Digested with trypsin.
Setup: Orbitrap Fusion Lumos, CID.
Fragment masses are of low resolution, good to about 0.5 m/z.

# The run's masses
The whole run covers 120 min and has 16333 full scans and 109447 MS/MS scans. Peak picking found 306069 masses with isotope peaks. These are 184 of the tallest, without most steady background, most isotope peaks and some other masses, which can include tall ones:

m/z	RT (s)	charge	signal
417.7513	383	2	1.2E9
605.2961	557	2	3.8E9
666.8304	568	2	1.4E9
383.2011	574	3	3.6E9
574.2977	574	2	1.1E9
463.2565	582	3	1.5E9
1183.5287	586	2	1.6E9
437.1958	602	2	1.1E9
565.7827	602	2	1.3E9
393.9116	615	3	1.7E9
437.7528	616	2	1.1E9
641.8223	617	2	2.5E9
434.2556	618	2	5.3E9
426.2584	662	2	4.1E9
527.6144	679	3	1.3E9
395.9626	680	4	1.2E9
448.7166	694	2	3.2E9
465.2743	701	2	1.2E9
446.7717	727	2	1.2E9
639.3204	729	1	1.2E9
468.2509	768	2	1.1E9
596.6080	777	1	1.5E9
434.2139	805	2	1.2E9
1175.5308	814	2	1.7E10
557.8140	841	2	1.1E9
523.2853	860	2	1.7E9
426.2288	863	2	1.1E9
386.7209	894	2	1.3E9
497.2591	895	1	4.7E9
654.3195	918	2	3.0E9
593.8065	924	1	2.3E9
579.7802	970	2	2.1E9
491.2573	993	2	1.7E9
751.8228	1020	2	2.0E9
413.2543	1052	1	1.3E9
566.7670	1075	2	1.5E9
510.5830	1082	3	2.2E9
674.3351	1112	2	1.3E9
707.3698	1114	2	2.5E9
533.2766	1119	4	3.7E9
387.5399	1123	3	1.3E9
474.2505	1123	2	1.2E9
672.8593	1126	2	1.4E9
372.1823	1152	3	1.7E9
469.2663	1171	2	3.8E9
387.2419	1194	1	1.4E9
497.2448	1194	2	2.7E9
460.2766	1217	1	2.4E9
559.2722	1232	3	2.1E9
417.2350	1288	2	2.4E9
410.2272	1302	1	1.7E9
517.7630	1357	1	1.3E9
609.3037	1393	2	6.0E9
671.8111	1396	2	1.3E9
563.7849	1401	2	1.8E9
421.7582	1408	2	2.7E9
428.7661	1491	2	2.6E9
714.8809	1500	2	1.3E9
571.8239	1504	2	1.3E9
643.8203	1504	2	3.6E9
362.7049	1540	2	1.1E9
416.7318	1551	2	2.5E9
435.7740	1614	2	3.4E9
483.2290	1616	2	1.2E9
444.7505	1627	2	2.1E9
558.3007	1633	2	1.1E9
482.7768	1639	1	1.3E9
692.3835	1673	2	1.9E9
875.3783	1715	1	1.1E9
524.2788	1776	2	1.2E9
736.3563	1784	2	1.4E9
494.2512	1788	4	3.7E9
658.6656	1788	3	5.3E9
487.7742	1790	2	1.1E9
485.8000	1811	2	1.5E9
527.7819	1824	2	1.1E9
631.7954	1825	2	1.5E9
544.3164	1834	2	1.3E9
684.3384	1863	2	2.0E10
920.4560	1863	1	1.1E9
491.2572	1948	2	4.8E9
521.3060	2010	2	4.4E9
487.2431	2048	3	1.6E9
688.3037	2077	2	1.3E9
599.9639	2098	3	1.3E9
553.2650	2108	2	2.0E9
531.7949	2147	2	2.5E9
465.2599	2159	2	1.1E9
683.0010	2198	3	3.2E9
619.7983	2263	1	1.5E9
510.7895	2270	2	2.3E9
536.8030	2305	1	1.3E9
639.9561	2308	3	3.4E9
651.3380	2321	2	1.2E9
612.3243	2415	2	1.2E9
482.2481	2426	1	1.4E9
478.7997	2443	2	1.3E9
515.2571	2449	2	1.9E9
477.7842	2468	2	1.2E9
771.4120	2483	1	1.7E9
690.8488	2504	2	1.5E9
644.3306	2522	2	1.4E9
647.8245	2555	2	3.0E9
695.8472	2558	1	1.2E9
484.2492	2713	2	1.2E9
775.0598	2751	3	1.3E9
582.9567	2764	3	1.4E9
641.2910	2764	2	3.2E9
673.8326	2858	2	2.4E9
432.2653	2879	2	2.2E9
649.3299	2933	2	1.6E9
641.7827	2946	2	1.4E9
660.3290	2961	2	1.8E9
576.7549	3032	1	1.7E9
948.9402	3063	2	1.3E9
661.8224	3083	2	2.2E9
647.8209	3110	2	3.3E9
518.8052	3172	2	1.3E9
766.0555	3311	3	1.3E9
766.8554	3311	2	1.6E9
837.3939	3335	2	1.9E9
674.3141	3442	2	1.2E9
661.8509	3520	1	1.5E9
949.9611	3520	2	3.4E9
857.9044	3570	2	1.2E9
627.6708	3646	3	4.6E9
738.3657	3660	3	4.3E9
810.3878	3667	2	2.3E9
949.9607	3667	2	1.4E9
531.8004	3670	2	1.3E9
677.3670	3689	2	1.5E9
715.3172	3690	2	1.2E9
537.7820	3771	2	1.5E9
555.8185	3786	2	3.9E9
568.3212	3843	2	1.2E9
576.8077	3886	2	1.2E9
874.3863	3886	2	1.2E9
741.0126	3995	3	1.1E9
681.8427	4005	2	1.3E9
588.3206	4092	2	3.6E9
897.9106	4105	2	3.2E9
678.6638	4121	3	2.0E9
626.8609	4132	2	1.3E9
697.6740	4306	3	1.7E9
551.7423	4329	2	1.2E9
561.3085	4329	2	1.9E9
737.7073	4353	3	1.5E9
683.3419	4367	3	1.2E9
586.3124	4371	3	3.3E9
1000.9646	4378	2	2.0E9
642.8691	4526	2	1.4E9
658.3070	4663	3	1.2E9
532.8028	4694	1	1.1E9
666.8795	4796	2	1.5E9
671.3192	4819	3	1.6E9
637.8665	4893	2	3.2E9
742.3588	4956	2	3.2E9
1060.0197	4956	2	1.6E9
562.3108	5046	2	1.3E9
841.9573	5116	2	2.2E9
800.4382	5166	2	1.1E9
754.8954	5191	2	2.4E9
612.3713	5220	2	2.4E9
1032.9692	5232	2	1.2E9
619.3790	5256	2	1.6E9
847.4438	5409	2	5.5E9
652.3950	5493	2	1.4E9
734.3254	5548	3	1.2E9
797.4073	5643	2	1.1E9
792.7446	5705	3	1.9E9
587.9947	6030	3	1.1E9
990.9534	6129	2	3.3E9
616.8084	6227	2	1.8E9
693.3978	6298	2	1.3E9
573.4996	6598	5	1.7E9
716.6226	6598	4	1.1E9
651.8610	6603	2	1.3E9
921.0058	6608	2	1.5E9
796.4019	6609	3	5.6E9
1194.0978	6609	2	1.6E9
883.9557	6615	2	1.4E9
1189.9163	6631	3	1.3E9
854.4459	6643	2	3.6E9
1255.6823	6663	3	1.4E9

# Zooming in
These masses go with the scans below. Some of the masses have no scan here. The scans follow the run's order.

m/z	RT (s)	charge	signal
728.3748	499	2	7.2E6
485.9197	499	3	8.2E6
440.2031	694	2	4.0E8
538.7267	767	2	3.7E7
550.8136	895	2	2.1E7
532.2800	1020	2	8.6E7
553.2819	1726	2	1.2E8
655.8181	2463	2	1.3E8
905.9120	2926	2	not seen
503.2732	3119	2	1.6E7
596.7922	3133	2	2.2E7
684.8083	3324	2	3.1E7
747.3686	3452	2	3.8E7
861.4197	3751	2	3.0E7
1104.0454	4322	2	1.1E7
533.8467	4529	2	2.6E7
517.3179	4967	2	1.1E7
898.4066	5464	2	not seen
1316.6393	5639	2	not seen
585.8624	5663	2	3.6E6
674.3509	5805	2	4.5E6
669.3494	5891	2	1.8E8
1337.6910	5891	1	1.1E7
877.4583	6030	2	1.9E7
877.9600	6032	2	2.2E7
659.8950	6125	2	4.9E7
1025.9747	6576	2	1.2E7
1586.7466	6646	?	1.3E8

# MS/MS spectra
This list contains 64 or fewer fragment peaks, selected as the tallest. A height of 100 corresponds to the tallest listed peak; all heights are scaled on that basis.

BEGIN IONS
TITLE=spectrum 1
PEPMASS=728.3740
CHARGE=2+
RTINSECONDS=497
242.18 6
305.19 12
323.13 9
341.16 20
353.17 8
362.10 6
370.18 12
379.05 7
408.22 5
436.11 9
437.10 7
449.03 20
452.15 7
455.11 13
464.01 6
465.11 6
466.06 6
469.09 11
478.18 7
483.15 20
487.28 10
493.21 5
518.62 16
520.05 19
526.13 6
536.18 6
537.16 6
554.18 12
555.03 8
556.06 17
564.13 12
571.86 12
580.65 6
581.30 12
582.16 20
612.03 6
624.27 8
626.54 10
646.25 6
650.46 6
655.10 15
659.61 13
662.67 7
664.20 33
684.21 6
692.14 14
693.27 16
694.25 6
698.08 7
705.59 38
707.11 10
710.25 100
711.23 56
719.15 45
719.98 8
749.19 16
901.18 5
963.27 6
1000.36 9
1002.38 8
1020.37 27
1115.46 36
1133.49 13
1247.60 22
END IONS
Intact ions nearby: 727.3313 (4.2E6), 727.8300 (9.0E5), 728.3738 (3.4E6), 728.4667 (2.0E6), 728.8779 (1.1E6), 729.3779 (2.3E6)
Peaks accounted for: 341.16 (y3 +HGK), 692.14 (y6 +HVD), 749.19 (y7 +G), 963.27 (y9 +TI), 1020.37 (y10 +G), 1133.49 (y11 +I), 1247.60 (y12 +N), 624.27 (y12 2+), 659.61 (y13 2+ +A), 323.13 (b3 +HAN), 436.11 (b4 +I), 493.21 (b5 +G), 707.11 (b7 +TI), 901.18 (b9 +GH), 1000.36 (b10 +V), 1115.46 (b11 +D), 537.16 (y5-H2O), 1002.38 (y10-H2O), 305.19 (b3-H2O), 408.22 (a4), 465.11 (a5), 719.15 (parent-H2O 2+)
Peptide matches:
1) HANIGTIGHVDHGK	99%

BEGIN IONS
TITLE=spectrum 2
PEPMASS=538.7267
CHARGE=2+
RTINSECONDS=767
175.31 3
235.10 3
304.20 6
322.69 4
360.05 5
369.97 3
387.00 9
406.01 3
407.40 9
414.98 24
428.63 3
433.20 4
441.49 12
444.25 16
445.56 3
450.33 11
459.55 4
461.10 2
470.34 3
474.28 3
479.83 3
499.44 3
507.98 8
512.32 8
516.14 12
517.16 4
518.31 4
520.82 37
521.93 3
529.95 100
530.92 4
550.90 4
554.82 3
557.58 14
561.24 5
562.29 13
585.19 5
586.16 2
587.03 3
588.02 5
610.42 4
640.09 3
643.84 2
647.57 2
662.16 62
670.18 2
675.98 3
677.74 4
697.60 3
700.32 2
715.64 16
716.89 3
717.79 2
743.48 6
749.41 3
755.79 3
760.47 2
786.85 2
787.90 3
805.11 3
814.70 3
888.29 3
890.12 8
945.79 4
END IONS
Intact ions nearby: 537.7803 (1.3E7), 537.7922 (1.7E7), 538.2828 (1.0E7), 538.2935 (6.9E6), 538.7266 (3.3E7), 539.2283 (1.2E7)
Peaks accounted for: 304.20 (y2 +ER), 433.20 (y3 +E), 561.24 (y4 +Q), 662.16 (y5 +T), 414.98 (b2 +WC[+125.0477]), 516.14 (b3 +T), 387.00 (a2), 529.95 (parent-H2O 2+), 517.16 (b3 M+1)
Peptide matches:
1) WC[+125.0477]TQEER	98%

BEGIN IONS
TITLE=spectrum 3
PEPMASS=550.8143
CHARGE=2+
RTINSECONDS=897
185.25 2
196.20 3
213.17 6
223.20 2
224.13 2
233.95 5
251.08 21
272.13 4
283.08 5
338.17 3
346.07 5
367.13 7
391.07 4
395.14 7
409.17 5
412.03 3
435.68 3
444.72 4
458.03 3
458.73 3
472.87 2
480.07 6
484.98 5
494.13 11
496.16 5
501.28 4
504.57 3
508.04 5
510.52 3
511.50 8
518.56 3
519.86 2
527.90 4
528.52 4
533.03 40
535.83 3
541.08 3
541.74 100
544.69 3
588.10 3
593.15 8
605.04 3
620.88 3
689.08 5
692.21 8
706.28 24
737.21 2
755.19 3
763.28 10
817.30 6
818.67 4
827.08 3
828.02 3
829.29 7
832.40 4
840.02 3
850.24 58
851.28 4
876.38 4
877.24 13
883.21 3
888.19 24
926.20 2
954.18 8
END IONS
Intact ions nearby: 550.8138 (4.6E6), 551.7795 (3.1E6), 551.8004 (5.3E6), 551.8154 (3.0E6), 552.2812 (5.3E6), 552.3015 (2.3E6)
Peaks accounted for: 480.07 (y4), 593.15 (y5 +I), 763.28 (y7 +AV), 850.24 (y8 +S), 494.13 (y9 2+ +H), 251.08 (b2 +LH), 508.04 (b5 +SAV), 692.21 (y6 or b7), 541.74 (parent-H2O 2+), 851.28 (y8 M+1)
Peptide matches:
1) LHSAVIAYAR	99%

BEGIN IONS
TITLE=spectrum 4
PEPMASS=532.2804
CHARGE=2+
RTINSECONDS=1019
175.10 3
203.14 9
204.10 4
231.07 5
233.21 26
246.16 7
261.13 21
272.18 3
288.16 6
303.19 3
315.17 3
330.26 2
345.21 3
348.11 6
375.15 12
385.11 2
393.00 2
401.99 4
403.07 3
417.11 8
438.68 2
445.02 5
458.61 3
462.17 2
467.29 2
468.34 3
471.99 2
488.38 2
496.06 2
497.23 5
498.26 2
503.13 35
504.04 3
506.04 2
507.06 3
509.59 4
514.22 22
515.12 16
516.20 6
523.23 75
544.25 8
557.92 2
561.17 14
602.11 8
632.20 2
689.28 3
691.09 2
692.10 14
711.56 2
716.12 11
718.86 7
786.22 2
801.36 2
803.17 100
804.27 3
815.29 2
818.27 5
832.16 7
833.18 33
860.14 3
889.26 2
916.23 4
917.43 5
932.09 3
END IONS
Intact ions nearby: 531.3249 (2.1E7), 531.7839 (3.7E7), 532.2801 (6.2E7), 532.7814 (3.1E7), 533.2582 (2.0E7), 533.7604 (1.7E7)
Peaks accounted for: 175.10 (y1 +R), 246.16 (y2 +A), 375.15 (y3 +E), 503.13 (y4 +Q), 602.11 (y5 +V), 716.12 (y6 +N), 803.17 (y7 +S), 261.13 (b2 +FL), 348.11 (b3 +S), 462.17 (b4 +N), 561.17 (b5 +V), 689.28 (b6 +Q), 818.27 (b7 +E), 889.26 (b8 +A), 786.22 (y7-NH3), 445.02 (b4-NH3), 544.25 (b5-NH3), 801.36 (b7-NH3), 233.21 (a2), 523.23 (parent-H2O 2+), 504.04 (y4 M+1), 804.27 (y7 M+1)
Peptide matches:
1) FLSNVQEAR	99%

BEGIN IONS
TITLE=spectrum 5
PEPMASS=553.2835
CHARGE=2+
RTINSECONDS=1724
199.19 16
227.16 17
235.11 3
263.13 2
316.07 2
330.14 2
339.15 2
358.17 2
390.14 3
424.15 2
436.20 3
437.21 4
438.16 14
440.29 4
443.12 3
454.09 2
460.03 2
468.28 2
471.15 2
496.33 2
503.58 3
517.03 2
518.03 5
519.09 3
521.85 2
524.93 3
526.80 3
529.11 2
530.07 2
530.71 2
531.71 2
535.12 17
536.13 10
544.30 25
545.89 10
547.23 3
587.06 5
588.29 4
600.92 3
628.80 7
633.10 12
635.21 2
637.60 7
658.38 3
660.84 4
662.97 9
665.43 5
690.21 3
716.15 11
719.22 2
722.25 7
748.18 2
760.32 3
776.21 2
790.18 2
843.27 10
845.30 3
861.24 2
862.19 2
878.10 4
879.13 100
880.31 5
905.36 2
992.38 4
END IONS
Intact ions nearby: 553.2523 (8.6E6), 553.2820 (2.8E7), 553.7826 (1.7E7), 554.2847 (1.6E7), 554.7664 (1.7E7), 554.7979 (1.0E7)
Peaks accounted for: 424.15 (y4), 587.06 (y5 +Y), 716.15 (y6 +E), 879.13 (y7 +Y), 992.38 (y8 +I), 227.16 (b2 +II), 390.14 (b3 +Y), 845.30 (b6 +EYY), 861.24 (y7-H2O), 862.19 (y7-NH3), 199.19 (a2), 544.30 (parent-H2O 2+), 880.31 (y7 M+1)
Peptide matches:
1) IIYEYYGGK	70%
2) something else	30%

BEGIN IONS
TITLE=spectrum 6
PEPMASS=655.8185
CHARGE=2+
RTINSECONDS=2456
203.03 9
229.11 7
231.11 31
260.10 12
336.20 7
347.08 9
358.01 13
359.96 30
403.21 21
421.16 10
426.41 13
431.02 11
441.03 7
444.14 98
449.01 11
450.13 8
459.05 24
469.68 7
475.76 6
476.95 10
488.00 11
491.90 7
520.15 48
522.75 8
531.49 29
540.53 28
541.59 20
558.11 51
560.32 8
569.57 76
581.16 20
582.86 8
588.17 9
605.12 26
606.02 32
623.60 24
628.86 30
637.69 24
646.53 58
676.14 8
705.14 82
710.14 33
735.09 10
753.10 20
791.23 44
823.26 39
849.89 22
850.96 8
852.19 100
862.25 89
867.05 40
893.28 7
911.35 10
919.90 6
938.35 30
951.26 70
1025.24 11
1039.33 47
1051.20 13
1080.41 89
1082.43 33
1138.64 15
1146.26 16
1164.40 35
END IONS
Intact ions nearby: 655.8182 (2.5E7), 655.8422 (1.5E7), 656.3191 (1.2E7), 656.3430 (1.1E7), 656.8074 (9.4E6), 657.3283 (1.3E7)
Peaks accounted for: 260.10 (y2 +LK), 347.08 (y3 +S), 444.14 (y4 +P), 558.11 (y5 +N), 705.14 (y6 +F), 852.19 (y7 +M[+15.9949]), 951.26 (y8 +V), 1080.41 (y9 +E), 540.53 (y9 2+), 605.12 (y10 2+ +E), 231.11 (b2 +TE), 359.96 (b3 +E), 459.05 (b4 +V), 606.02 (b5 +M[+15.9949]), 753.10 (b6 +F), 867.05 (b7 +N), 1051.20 (b9 +PS), 1164.40 (b10 +L), 441.03 (b4-H2O), 588.17 (b5-H2O), 735.09 (b6-H2O), 1146.26 (b10-H2O), 203.03 (a2), 431.02 (a4), 646.53 (parent-H2O 2+)
Peptide matches:
1) TEEVM[+15.9949]FNPSLK	99%

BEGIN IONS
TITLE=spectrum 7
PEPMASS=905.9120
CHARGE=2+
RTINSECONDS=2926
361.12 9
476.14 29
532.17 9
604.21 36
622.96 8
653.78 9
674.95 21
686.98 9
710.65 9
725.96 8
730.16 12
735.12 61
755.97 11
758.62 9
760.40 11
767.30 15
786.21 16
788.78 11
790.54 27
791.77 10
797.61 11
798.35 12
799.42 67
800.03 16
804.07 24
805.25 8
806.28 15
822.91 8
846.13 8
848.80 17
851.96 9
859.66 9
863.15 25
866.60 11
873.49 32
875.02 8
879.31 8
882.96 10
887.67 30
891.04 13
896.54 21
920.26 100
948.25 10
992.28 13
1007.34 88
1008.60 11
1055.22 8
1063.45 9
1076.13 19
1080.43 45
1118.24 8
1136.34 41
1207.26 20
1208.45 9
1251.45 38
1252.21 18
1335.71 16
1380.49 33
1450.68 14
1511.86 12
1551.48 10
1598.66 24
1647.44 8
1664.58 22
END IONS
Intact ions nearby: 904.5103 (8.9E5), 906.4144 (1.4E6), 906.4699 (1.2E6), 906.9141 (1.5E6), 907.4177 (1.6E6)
Peaks accounted for: 361.12 (y3 +TIK), 476.14 (y4 +D), 604.21 (y5 +Q), 735.12 (y6 +M), 863.15 (y7 +Q), 920.26 (y8 +G), 1007.34 (y9 +S), 1136.34 (y10 +E), 1251.45 (y11 +D), 1380.49 (y12 +E), 1598.66 (y14 +SM), 800.03 (y14 2+), 674.95 (b6), 804.07 (b7 +E), 891.04 (b8 +S), 948.25 (b9 +G), 1076.13 (b10 +Q), 1207.26 (b11 +M), 1551.48 (b14 +QDT), 1664.58 (b15 +I), 786.21 (b7-H2O), 1647.44 (b15-NH3), 532.17 (a5), 805.25 (b7 M+1), 1208.45 (b11 M+1)
Peptide matches:
1) LVSMEDESGQMQDTIK	99%

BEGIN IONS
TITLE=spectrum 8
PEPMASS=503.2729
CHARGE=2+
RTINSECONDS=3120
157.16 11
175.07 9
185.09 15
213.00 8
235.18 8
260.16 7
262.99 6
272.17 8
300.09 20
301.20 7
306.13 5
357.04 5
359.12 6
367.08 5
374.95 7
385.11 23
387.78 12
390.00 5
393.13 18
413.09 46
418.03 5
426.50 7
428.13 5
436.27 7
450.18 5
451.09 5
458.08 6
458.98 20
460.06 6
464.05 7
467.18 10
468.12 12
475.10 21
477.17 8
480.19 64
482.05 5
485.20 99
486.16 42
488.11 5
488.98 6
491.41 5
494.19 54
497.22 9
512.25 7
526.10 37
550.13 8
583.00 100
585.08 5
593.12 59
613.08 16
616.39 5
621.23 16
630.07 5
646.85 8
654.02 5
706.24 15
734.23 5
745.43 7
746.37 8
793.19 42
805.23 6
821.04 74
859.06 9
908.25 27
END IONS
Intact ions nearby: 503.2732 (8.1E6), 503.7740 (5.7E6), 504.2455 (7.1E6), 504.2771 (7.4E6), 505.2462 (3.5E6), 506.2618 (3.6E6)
Peaks accounted for: 175.07 (y1 +R), 306.13 (y2 +M), 393.13 (y3 +S), 480.19 (y4 +S), 593.12 (y5 +I), 706.24 (y6 +I), 821.04 (y7 +D), 185.09 (b2 +AI), 300.09 (b3 +D), 413.09 (b4 +I), 526.10 (b5 +I), 613.08 (b6 +S), 374.95 (y3-H2O), 272.17 (a3), 385.11 (a4), 157.16 (a2 or y1-H2O), 494.19 (parent-H2O 2+)
Peptide matches:
1) AIDIISSMR	99%

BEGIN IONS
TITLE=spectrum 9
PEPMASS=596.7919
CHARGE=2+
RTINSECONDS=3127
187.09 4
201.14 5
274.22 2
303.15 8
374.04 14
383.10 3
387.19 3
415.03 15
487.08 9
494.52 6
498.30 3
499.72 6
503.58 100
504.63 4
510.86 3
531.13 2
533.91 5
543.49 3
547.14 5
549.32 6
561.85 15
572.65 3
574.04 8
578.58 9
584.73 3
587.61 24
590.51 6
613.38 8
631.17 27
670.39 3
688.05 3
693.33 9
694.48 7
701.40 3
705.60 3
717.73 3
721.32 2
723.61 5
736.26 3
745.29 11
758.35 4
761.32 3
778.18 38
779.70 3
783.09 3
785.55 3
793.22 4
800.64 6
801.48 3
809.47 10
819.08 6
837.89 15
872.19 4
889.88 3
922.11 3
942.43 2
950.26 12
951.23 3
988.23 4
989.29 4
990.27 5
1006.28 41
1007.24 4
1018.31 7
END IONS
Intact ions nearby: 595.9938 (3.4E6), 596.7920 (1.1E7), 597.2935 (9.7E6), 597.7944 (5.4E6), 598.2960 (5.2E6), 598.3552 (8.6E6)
Peaks accounted for: 303.15 (y2 +QR), 374.04 (y3 +A), 487.08 (y4 +L), 574.04 (y5 +S), 631.17 (y6 +G), 778.18 (y7 +F), 1006.28 (y8 +C[+125.0477]), 503.58 (y8 2+), 187.09 (b2 +SV), 415.03 (b3 +C[+125.0477]), 561.85 (b4 +F), 819.08 (b7 +GSL), 1018.31 (b9 +AQ), 988.23 (y8-H2O), 688.05 (b6-H2O), 872.19 (b8-H2O), 587.61 (parent-H2O 2+), 1007.24 (y8 M+1)
Peptide matches:
1) SVC[+125.0477]FGSLAQR	99%

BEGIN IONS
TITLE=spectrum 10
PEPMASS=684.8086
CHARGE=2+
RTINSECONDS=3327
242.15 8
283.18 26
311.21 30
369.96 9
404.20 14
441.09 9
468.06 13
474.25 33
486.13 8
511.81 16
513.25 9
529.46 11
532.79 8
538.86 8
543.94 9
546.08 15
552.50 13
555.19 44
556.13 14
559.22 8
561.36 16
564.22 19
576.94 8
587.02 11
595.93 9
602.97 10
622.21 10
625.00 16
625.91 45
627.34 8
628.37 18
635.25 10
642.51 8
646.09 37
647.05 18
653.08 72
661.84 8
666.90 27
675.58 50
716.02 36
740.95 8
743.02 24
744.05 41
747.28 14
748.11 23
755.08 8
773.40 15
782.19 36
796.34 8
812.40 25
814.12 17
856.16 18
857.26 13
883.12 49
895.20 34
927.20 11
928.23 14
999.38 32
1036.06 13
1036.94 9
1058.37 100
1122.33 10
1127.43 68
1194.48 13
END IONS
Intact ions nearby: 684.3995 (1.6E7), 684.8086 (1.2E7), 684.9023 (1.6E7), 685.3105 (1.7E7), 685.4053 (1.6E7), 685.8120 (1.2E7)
Peaks accounted for: 595.93 (y4), 653.08 (y5 +G), 782.19 (y6 +E), 895.20 (y7 +L), 1058.37 (y8 +Y), 311.21 (b2 +YF), 474.25 (b3 +Y), 587.02 (b4 +L), 716.02 (b5 +E), 773.40 (b6 +G), 1194.48 (b9 +YEE), 635.25 (y5-H2O), 755.08 (b6-H2O), 283.18 (a2), 559.22 (a4), 675.58 (parent-H2O 2+)
Peptide matches:
1) YFYLEGYEER	99%

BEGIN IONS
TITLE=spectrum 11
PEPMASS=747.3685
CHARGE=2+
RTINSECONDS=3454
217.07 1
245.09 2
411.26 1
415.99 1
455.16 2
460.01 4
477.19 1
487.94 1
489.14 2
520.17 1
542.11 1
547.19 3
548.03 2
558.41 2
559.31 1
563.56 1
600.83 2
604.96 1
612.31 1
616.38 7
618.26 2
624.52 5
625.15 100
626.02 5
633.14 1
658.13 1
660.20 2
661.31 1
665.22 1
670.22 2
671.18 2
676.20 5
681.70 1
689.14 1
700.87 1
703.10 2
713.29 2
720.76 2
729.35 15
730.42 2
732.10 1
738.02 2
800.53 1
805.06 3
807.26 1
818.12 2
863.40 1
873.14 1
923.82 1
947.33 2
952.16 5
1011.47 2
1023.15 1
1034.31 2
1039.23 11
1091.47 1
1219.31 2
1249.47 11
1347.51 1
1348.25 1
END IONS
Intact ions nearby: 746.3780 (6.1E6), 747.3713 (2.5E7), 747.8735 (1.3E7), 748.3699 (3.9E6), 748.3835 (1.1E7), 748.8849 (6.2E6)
Peaks accounted for: 460.01 (y4), 547.19 (y5 +S), 676.20 (y6 +E), 805.06 (y7 +E), 952.16 (y8 +F), 1039.23 (y9 +S), 1249.47 (y11 +PI), 625.15 (y11 2+), 818.12 (b7), 947.33 (b8 +E), 1034.31 (b9 +S), 1219.31 (b11 +GQ), 671.18 (b6-H2O), 548.03 (y5 M+1)
Peptide matches:
1) MLPISFEESGQQK	99%

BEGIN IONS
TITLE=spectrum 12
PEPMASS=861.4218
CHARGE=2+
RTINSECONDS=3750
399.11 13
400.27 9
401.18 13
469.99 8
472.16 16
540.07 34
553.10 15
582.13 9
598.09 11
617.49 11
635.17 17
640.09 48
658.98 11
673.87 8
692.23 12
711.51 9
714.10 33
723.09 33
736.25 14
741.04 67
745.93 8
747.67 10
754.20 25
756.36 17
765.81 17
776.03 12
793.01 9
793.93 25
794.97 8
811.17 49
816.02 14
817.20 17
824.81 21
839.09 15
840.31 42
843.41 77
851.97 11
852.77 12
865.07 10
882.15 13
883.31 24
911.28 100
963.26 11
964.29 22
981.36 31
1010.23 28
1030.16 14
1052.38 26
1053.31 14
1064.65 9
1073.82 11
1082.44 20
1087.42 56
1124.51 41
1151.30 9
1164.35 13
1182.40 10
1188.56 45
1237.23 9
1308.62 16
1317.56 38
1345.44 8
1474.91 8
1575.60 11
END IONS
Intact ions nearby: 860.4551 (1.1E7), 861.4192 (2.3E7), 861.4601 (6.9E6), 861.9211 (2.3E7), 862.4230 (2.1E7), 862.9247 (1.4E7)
Peaks accounted for: 540.07 (y4), 754.20 (y6 +TI), 883.31 (y7 +E), 1030.16 (y8 +F), 1087.42 (y9 +G), 1188.56 (y10 +T), 1317.56 (y11 +E), 723.09 (y12 2+ +Q), 635.17 (b5), 692.23 (b6 +G), 839.09 (b7 +F), 1182.40 (b10 +ETI), 1345.44 (b11 +Y), 1575.60 (b13 +ET), 736.25 (y6-H2O), 1052.38 (b9-NH3), 1164.35 (b10-H2O), 1053.31 (b9-NH3 M+1)
Peptide matches:
1) LYQETGFETIYETK	90%

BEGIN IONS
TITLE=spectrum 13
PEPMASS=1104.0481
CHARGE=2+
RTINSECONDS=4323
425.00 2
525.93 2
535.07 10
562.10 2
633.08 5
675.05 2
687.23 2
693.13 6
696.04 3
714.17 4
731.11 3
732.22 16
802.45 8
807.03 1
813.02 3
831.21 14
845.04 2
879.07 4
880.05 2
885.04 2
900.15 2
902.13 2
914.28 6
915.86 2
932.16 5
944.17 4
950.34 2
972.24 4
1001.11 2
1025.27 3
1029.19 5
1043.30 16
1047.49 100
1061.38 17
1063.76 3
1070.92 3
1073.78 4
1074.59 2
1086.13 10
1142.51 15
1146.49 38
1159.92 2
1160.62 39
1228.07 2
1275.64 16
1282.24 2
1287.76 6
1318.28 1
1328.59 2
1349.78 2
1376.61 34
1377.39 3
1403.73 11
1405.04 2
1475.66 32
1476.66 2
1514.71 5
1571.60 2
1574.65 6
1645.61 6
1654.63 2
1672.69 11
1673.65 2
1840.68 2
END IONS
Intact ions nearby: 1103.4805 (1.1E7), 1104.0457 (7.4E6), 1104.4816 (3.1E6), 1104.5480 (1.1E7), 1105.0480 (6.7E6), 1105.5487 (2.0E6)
Peaks accounted for: 535.07 (y5), 693.13 (y7 +GT), 950.34 (y10 +AGE), 1047.49 (y11 +P), 1146.49 (y12 +V), 1275.64 (y13 +E), 1376.61 (y14 +T), 1475.66 (y15 +V), 1574.65 (y16 +V), 1645.61 (y17 +A), 562.10 (b5), 633.08 (b6 +A), 732.22 (b7 +V), 831.21 (b8 +V), 1061.38 (b10 +TE), 1160.62 (b11 +V), 1328.59 (b13 +PA), 1514.71 (b15 +GE), 1571.60 (b16 +G), 1672.69 (b17 +T), 1840.68 (b19 +PA), 714.17 (b7-H2O), 914.28 (b9-H2O), 1043.30 (b10-H2O), 1142.51 (b11-H2O), 1654.63 (b17-H2O), 1476.66 (y15 M+1), 1673.65 (b17 M+1)
Peptide matches:
1) PFSTEAVVTEVPAGEGTPAYGK	99%

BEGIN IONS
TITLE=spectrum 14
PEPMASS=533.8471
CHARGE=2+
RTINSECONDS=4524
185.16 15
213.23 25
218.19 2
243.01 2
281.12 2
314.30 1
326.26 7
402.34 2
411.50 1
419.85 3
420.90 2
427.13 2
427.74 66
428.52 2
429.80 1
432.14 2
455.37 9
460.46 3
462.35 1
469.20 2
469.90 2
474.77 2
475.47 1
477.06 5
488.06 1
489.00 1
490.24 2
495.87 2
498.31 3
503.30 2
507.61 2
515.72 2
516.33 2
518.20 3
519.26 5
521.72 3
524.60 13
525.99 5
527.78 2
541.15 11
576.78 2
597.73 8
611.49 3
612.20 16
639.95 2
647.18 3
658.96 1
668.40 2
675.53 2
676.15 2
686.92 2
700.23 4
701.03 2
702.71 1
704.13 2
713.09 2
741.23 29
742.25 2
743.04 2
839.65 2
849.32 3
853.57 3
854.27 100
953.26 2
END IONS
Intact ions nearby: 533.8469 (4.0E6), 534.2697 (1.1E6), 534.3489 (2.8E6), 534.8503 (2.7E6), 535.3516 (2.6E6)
Peaks accounted for: 541.15 (y5), 612.20 (y6 +A), 741.23 (y7 +E), 854.27 (y8 +I), 427.74 (y8 2+), 953.26 (y9 +V), 477.06 (y9 2+), 213.23 (b2 +LV), 455.37 (b4 +IE), 525.99 (b5 +A), 849.32 (b8 +PLI), 185.16 (a2), 524.60 (parent-H2O 2+), 742.25 (y7 M+1)
Peptide matches:
1) LVIEAPLIAK	99%

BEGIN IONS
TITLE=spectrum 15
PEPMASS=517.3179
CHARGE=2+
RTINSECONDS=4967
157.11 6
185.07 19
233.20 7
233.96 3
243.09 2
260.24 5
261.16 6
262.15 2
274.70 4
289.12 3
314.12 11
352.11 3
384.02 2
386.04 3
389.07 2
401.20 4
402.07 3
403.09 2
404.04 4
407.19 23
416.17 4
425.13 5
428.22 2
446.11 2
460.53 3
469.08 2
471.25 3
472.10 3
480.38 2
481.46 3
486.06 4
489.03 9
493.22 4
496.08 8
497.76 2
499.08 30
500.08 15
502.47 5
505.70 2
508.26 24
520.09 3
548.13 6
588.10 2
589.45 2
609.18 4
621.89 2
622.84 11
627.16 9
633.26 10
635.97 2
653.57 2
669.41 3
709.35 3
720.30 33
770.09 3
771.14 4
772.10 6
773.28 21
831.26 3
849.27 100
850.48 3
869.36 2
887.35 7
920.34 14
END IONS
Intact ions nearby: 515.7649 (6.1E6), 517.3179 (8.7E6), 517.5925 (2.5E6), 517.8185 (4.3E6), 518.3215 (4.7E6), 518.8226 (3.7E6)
Peaks accounted for: 260.24 (y2 +LK), 407.19 (y3 +F), 520.09 (y4 +I), 633.26 (y5 +L), 720.30 (y6 +S), 849.27 (y7 +E), 920.34 (y8 +A), 185.07 (b2 +LA), 314.12 (b3 +E), 401.20 (b4 +S), 627.16 (b6 +LI), 887.35 (b8 +FL), 243.09 (y2-NH3), 389.07 (y3-H2O), 831.26 (y7-H2O), 496.08 (b5-H2O), 609.18 (b6-H2O), 869.36 (b8-H2O), 157.11 (a2), 508.26 (parent-H2O 2+)
Peptide matches:
1) LAESLIFLK	50%
2) LAESLLFLK	50%
The sequence fits with Ile and with Leu.

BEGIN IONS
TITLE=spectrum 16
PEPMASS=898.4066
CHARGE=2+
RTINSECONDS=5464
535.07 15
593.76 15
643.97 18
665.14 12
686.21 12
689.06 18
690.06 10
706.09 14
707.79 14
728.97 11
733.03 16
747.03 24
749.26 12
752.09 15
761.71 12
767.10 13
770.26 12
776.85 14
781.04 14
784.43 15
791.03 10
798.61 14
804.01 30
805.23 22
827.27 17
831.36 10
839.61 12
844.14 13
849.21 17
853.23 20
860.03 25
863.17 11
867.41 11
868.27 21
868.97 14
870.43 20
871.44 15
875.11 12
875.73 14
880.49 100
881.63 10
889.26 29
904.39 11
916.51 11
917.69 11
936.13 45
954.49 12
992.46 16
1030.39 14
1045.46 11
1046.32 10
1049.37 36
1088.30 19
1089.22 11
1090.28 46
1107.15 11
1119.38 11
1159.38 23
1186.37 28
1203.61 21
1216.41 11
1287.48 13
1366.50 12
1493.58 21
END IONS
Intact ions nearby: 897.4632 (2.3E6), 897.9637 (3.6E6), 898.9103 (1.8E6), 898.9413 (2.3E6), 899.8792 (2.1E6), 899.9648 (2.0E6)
Peaks accounted for: 936.13 (y9), 1049.37 (y10 +I), 1186.37 (y11 +H), 593.76 (y11 2+), 747.03 (b6), 860.03 (b7 +I), 1088.30 (b8 +C[+125.0477]), 1159.38 (b9 +A), 1216.41 (b10 +G), 1287.48 (y12 or b11), 889.26 (parent-H2O 2+), 1089.22 (b8 M+1)
Peptide matches:
1) [-17.0265]-QFSYTHIC[+125.0477]AGASAFGK	90%

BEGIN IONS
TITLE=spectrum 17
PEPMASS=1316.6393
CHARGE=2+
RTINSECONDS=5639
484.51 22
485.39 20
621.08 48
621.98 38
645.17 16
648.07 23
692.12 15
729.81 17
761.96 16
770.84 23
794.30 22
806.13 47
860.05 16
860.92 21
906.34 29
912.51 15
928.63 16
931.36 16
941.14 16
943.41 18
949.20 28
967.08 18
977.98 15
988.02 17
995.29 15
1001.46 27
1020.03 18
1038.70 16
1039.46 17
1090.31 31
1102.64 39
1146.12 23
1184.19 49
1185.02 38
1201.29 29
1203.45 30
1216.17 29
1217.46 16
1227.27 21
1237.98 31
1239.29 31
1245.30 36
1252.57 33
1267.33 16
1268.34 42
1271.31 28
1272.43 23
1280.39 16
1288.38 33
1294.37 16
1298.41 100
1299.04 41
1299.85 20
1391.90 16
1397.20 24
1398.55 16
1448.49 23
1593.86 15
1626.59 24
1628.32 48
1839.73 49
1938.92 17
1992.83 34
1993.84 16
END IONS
Peaks accounted for: none made
Peptide matches: unassigned

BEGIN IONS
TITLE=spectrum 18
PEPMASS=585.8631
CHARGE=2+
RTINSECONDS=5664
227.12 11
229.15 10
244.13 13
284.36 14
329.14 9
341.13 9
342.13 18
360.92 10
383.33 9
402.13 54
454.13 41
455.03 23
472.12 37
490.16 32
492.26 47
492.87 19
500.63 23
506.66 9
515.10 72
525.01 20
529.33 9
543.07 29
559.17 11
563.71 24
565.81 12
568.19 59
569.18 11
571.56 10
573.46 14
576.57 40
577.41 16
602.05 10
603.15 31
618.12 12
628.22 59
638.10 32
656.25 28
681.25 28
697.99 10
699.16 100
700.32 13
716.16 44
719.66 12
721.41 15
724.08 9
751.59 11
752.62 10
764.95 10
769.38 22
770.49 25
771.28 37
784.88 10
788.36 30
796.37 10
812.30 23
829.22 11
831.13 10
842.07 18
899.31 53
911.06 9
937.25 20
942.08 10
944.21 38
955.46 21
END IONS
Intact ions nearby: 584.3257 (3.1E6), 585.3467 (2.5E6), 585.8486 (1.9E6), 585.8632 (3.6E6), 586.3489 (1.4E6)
Peaks accounted for: 402.13 (y3 +NLR), 515.10 (y4 +I), 628.22 (y5 +I), 699.16 (y6 +A), 812.30 (y7 +I), 899.31 (y8 +S), 506.66 (y9 2+ +I), 472.12 (b5), 543.07 (b6 +A), 656.25 (b7 +I), 769.38 (b8 +I), 525.01 (b6-H2O), 576.57 (parent-H2O 2+), 700.32 (y6 M+1)
Peptide matches:
1) TGISIAIINLR	99%

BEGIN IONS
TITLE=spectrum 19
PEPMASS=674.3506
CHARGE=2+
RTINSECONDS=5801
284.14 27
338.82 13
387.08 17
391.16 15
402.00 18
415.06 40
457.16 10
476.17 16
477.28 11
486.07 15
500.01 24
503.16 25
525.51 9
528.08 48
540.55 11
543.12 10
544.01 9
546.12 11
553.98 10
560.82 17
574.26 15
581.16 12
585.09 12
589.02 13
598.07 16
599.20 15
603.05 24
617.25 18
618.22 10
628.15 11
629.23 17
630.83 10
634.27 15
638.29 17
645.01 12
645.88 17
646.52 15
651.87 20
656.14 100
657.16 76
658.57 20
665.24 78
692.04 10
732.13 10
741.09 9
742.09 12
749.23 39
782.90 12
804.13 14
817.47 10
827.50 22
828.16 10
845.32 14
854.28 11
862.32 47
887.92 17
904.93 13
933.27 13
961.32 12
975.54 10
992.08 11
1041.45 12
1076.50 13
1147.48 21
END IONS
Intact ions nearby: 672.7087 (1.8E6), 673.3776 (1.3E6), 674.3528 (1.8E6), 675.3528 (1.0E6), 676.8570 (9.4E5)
Peaks accounted for: 402.00 (y3 +INR), 503.16 (y4 +T), 634.27 (y5 +M), 749.23 (y6 +D), 862.32 (y7 +L), 961.32 (y8 +V), 1076.50 (y9 +D), 1147.48 (y10 +A), 574.26 (y10 2+), 630.83 (y11 2+ +I), 387.08 (b4), 486.07 (b5 +V), 845.32 (b8 +LDM), 581.16 (b6-H2O), 1041.45 (b10-H2O), 665.24 (parent-H2O 2+)
Peptide matches:
1) SIADVLDMTINR	99%

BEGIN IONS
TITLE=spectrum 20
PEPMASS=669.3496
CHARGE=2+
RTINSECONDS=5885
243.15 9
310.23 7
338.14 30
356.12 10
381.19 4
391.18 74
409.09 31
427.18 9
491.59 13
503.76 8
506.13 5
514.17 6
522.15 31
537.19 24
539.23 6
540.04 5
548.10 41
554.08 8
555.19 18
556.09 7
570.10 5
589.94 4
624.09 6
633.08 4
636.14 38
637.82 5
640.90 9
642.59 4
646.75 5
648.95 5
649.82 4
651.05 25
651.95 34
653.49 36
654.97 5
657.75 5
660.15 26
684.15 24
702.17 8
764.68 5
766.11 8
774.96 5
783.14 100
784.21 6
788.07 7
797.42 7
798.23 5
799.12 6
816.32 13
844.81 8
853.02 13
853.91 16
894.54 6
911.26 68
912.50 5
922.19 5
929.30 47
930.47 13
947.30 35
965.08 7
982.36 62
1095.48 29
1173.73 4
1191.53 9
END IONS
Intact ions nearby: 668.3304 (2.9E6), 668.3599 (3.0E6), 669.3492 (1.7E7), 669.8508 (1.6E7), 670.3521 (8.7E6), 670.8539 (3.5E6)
Peaks accounted for: 391.18 (y3 +PFK), 522.15 (y4 +M), 636.14 (y5 +N), 783.14 (y6 +F), 911.26 (y7 +Q), 982.36 (y8 +A), 491.59 (y8 2+), 1095.48 (y9 +L), 548.10 (y9 2+), 243.15 (b2 +EL), 356.12 (b3 +L), 427.18 (b4 +A), 555.19 (b5 +Q), 702.17 (b6 +F), 816.32 (b7 +N), 947.30 (b8 +M), 338.14 (b3-H2O), 409.09 (b4-H2O), 537.19 (b5-H2O), 929.30 (b8-H2O), 1191.53 (b10 or y10-NH3), 660.15 (parent-H2O 2+), 556.09 (b5 M+1), 784.21 (y6 M+1), 930.47 (b8-H2O M+1)
Peptide matches:
1) ELLAQFNMPFK	99%

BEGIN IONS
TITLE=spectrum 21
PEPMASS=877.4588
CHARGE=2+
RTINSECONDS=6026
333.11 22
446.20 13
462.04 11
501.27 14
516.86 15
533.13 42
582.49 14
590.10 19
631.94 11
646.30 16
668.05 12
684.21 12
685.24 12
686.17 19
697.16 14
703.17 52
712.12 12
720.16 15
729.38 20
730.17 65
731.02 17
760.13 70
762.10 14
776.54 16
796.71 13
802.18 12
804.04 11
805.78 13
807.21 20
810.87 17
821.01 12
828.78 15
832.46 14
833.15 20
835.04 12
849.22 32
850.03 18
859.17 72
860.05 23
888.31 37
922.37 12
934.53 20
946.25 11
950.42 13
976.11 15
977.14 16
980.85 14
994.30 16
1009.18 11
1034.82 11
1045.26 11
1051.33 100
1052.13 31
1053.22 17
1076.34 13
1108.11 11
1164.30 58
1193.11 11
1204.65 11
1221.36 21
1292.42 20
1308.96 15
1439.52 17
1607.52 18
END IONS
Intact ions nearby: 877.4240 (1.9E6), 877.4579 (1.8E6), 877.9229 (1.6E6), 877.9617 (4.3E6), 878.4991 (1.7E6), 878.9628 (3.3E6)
Peaks accounted for: 333.11 (y3 +GEK), 446.20 (y4 +L), 533.13 (y5 +S), 646.30 (y6 +I), 760.13 (y8 +GG), 888.31 (y9 +Q), 1051.33 (y10 +Y), 1164.30 (y11 +L), 1292.42 (y12 +Q), 1439.52 (y13 +F), 720.16 (y13 2+), 462.04 (b4), 590.10 (b5 +Q), 994.30 (b8 +LYQ), 1221.36 (b11 +GGI), 1607.52 (b15), 849.22 (b7-NH3), 686.17 (b6-NH3 or y7-NH3), 703.17 (y7 or b6), 850.03 (b7-NH3 M+1), 1052.13 (y10 M+1)
Peptide matches:
1) SNLFQLYQGGISLGEK	99%

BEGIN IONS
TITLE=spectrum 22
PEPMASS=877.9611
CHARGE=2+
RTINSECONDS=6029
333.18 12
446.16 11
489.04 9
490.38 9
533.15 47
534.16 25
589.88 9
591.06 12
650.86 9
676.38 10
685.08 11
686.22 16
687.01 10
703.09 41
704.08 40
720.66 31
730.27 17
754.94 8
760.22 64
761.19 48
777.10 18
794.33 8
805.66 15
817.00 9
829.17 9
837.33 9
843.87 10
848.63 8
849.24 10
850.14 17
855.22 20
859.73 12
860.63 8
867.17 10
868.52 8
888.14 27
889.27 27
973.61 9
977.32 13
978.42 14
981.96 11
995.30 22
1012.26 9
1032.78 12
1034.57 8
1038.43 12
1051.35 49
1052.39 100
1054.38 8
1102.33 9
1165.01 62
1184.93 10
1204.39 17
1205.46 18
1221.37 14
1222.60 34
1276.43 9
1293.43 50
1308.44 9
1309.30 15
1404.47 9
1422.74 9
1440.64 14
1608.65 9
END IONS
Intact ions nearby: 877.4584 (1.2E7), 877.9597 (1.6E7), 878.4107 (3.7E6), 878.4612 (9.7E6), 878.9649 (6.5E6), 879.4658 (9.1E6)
Against scan 21, the neutral mass is about 1.00 Da heavier. The peaks in common include that scan's y3, y4, y5, y8, y9, y10 and y13 2+.
Peaks accounted for: 333.18 (y3 +GEK), 446.16 (y4 +L), 533.15 (y5 +S), 703.09 (y7 +GI), 760.22 (y8 +G), 888.14 (y9 +Q), 1051.35 (y10 +Y), 1293.43 (y12 +Q[+0.9840]L), 1440.64 (y13 +F), 720.66 (y13 2+), 591.06 (b5), 867.17 (b7 +LY), 995.30 (b8 +Q), 1052.39 (b9 +G), 1222.60 (b11 +GI), 1309.30 (b12 +S), 1608.65 (b15 +LGE), 1276.43 (y12-NH3), 849.24 (b7-H2O), 850.14 (b7-NH3), 977.32 (b8-H2O), 978.42 (b8-NH3), 1204.39 (b11-H2O), 1205.46 (b11-NH3), 1404.47 (b13-H2O), 686.22 (b6-H2O or y7-NH3)
Peptide matches:
1) SNLFQ[+0.9840]LYQGGISLGEK	80%
2) SN[+0.9840]LFQLYQGGISLGEK	10%

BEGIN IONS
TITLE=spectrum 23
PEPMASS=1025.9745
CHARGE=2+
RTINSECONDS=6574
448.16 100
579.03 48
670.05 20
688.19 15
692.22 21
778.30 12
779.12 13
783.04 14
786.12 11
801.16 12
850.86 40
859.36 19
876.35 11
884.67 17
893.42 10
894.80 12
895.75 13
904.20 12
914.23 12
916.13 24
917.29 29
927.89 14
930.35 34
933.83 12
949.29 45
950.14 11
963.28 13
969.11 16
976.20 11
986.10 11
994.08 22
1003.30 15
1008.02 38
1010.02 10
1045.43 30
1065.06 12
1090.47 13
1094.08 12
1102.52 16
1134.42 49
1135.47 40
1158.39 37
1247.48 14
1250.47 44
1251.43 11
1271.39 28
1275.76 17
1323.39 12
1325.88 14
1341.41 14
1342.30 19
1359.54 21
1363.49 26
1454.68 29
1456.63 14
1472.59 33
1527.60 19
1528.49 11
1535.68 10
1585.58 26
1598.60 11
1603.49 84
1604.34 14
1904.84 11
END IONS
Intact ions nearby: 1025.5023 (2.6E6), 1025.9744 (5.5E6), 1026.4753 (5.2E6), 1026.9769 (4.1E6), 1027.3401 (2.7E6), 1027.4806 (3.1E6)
Peaks accounted for: 448.16 (y4), 579.03 (y5 +M), 692.22 (y6 +L), 949.29 (y9 +GSL), 1135.47 (y11 +GE), 1250.47 (y12 +D), 1363.49 (y13 +I), 688.19 (b5), 801.16 (b6 +I), 916.13 (b7 +D), 1102.52 (b9 +GE), 1359.54 (b12 +GSL), 1472.59 (b13 +L), 1603.49 (b14 +M), 670.05 (b5-H2O), 783.04 (b6-H2O), 1341.41 (b12-H2O), 1342.30 (b12-NH3), 1585.58 (b14-H2O), 1904.84 (b17 or y17-NH3), 950.14 (y9 M+1), 1251.43 (y12 M+1), 1604.34 (b14 M+1)
Peptide matches:
1) EWDQEIDGEGSLLMPGFK	90%

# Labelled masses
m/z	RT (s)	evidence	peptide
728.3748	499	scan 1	HANIGTIGHVDHGK
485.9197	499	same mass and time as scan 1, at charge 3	HANIGTIGHVDHGK
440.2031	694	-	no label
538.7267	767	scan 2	WC[+125.0477]TQEER
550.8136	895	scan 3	LHSAVIAYAR
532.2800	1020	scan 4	FLSNVQEAR
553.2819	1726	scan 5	IIYEYYGGK (uncertain)
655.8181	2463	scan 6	TEEVM[+15.9949]FNPSLK
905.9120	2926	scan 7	LVSMEDESGQMQDTIK
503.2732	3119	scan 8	AIDIISSMR
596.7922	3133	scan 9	SVC[+125.0477]FGSLAQR
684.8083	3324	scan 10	YFYLEGYEER
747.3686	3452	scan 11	MLPISFEESGQQK
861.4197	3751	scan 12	LYQETGFETIYETK
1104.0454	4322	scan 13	PFSTEAVVTEVPAGEGTPAYGK
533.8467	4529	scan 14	LVIEAPLIAK
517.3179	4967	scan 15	LAESLIFLK (I or L uncertain)
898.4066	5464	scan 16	[-17.0265]-QFSYTHIC[+125.0477]AGASAFGK
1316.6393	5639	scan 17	no label
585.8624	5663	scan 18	TGISIAIINLR
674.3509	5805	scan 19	SIADVLDMTINR
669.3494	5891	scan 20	ELLAQFNMPFK
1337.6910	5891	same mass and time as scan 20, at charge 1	ELLAQFNMPFK
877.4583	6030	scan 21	SNLFQLYQGGISLGEK
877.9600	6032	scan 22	SNLFQ[+0.9840]LYQGGISLGEK (uncertain)
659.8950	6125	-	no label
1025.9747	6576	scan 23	EWDQEIDGEGSLLMPGFK
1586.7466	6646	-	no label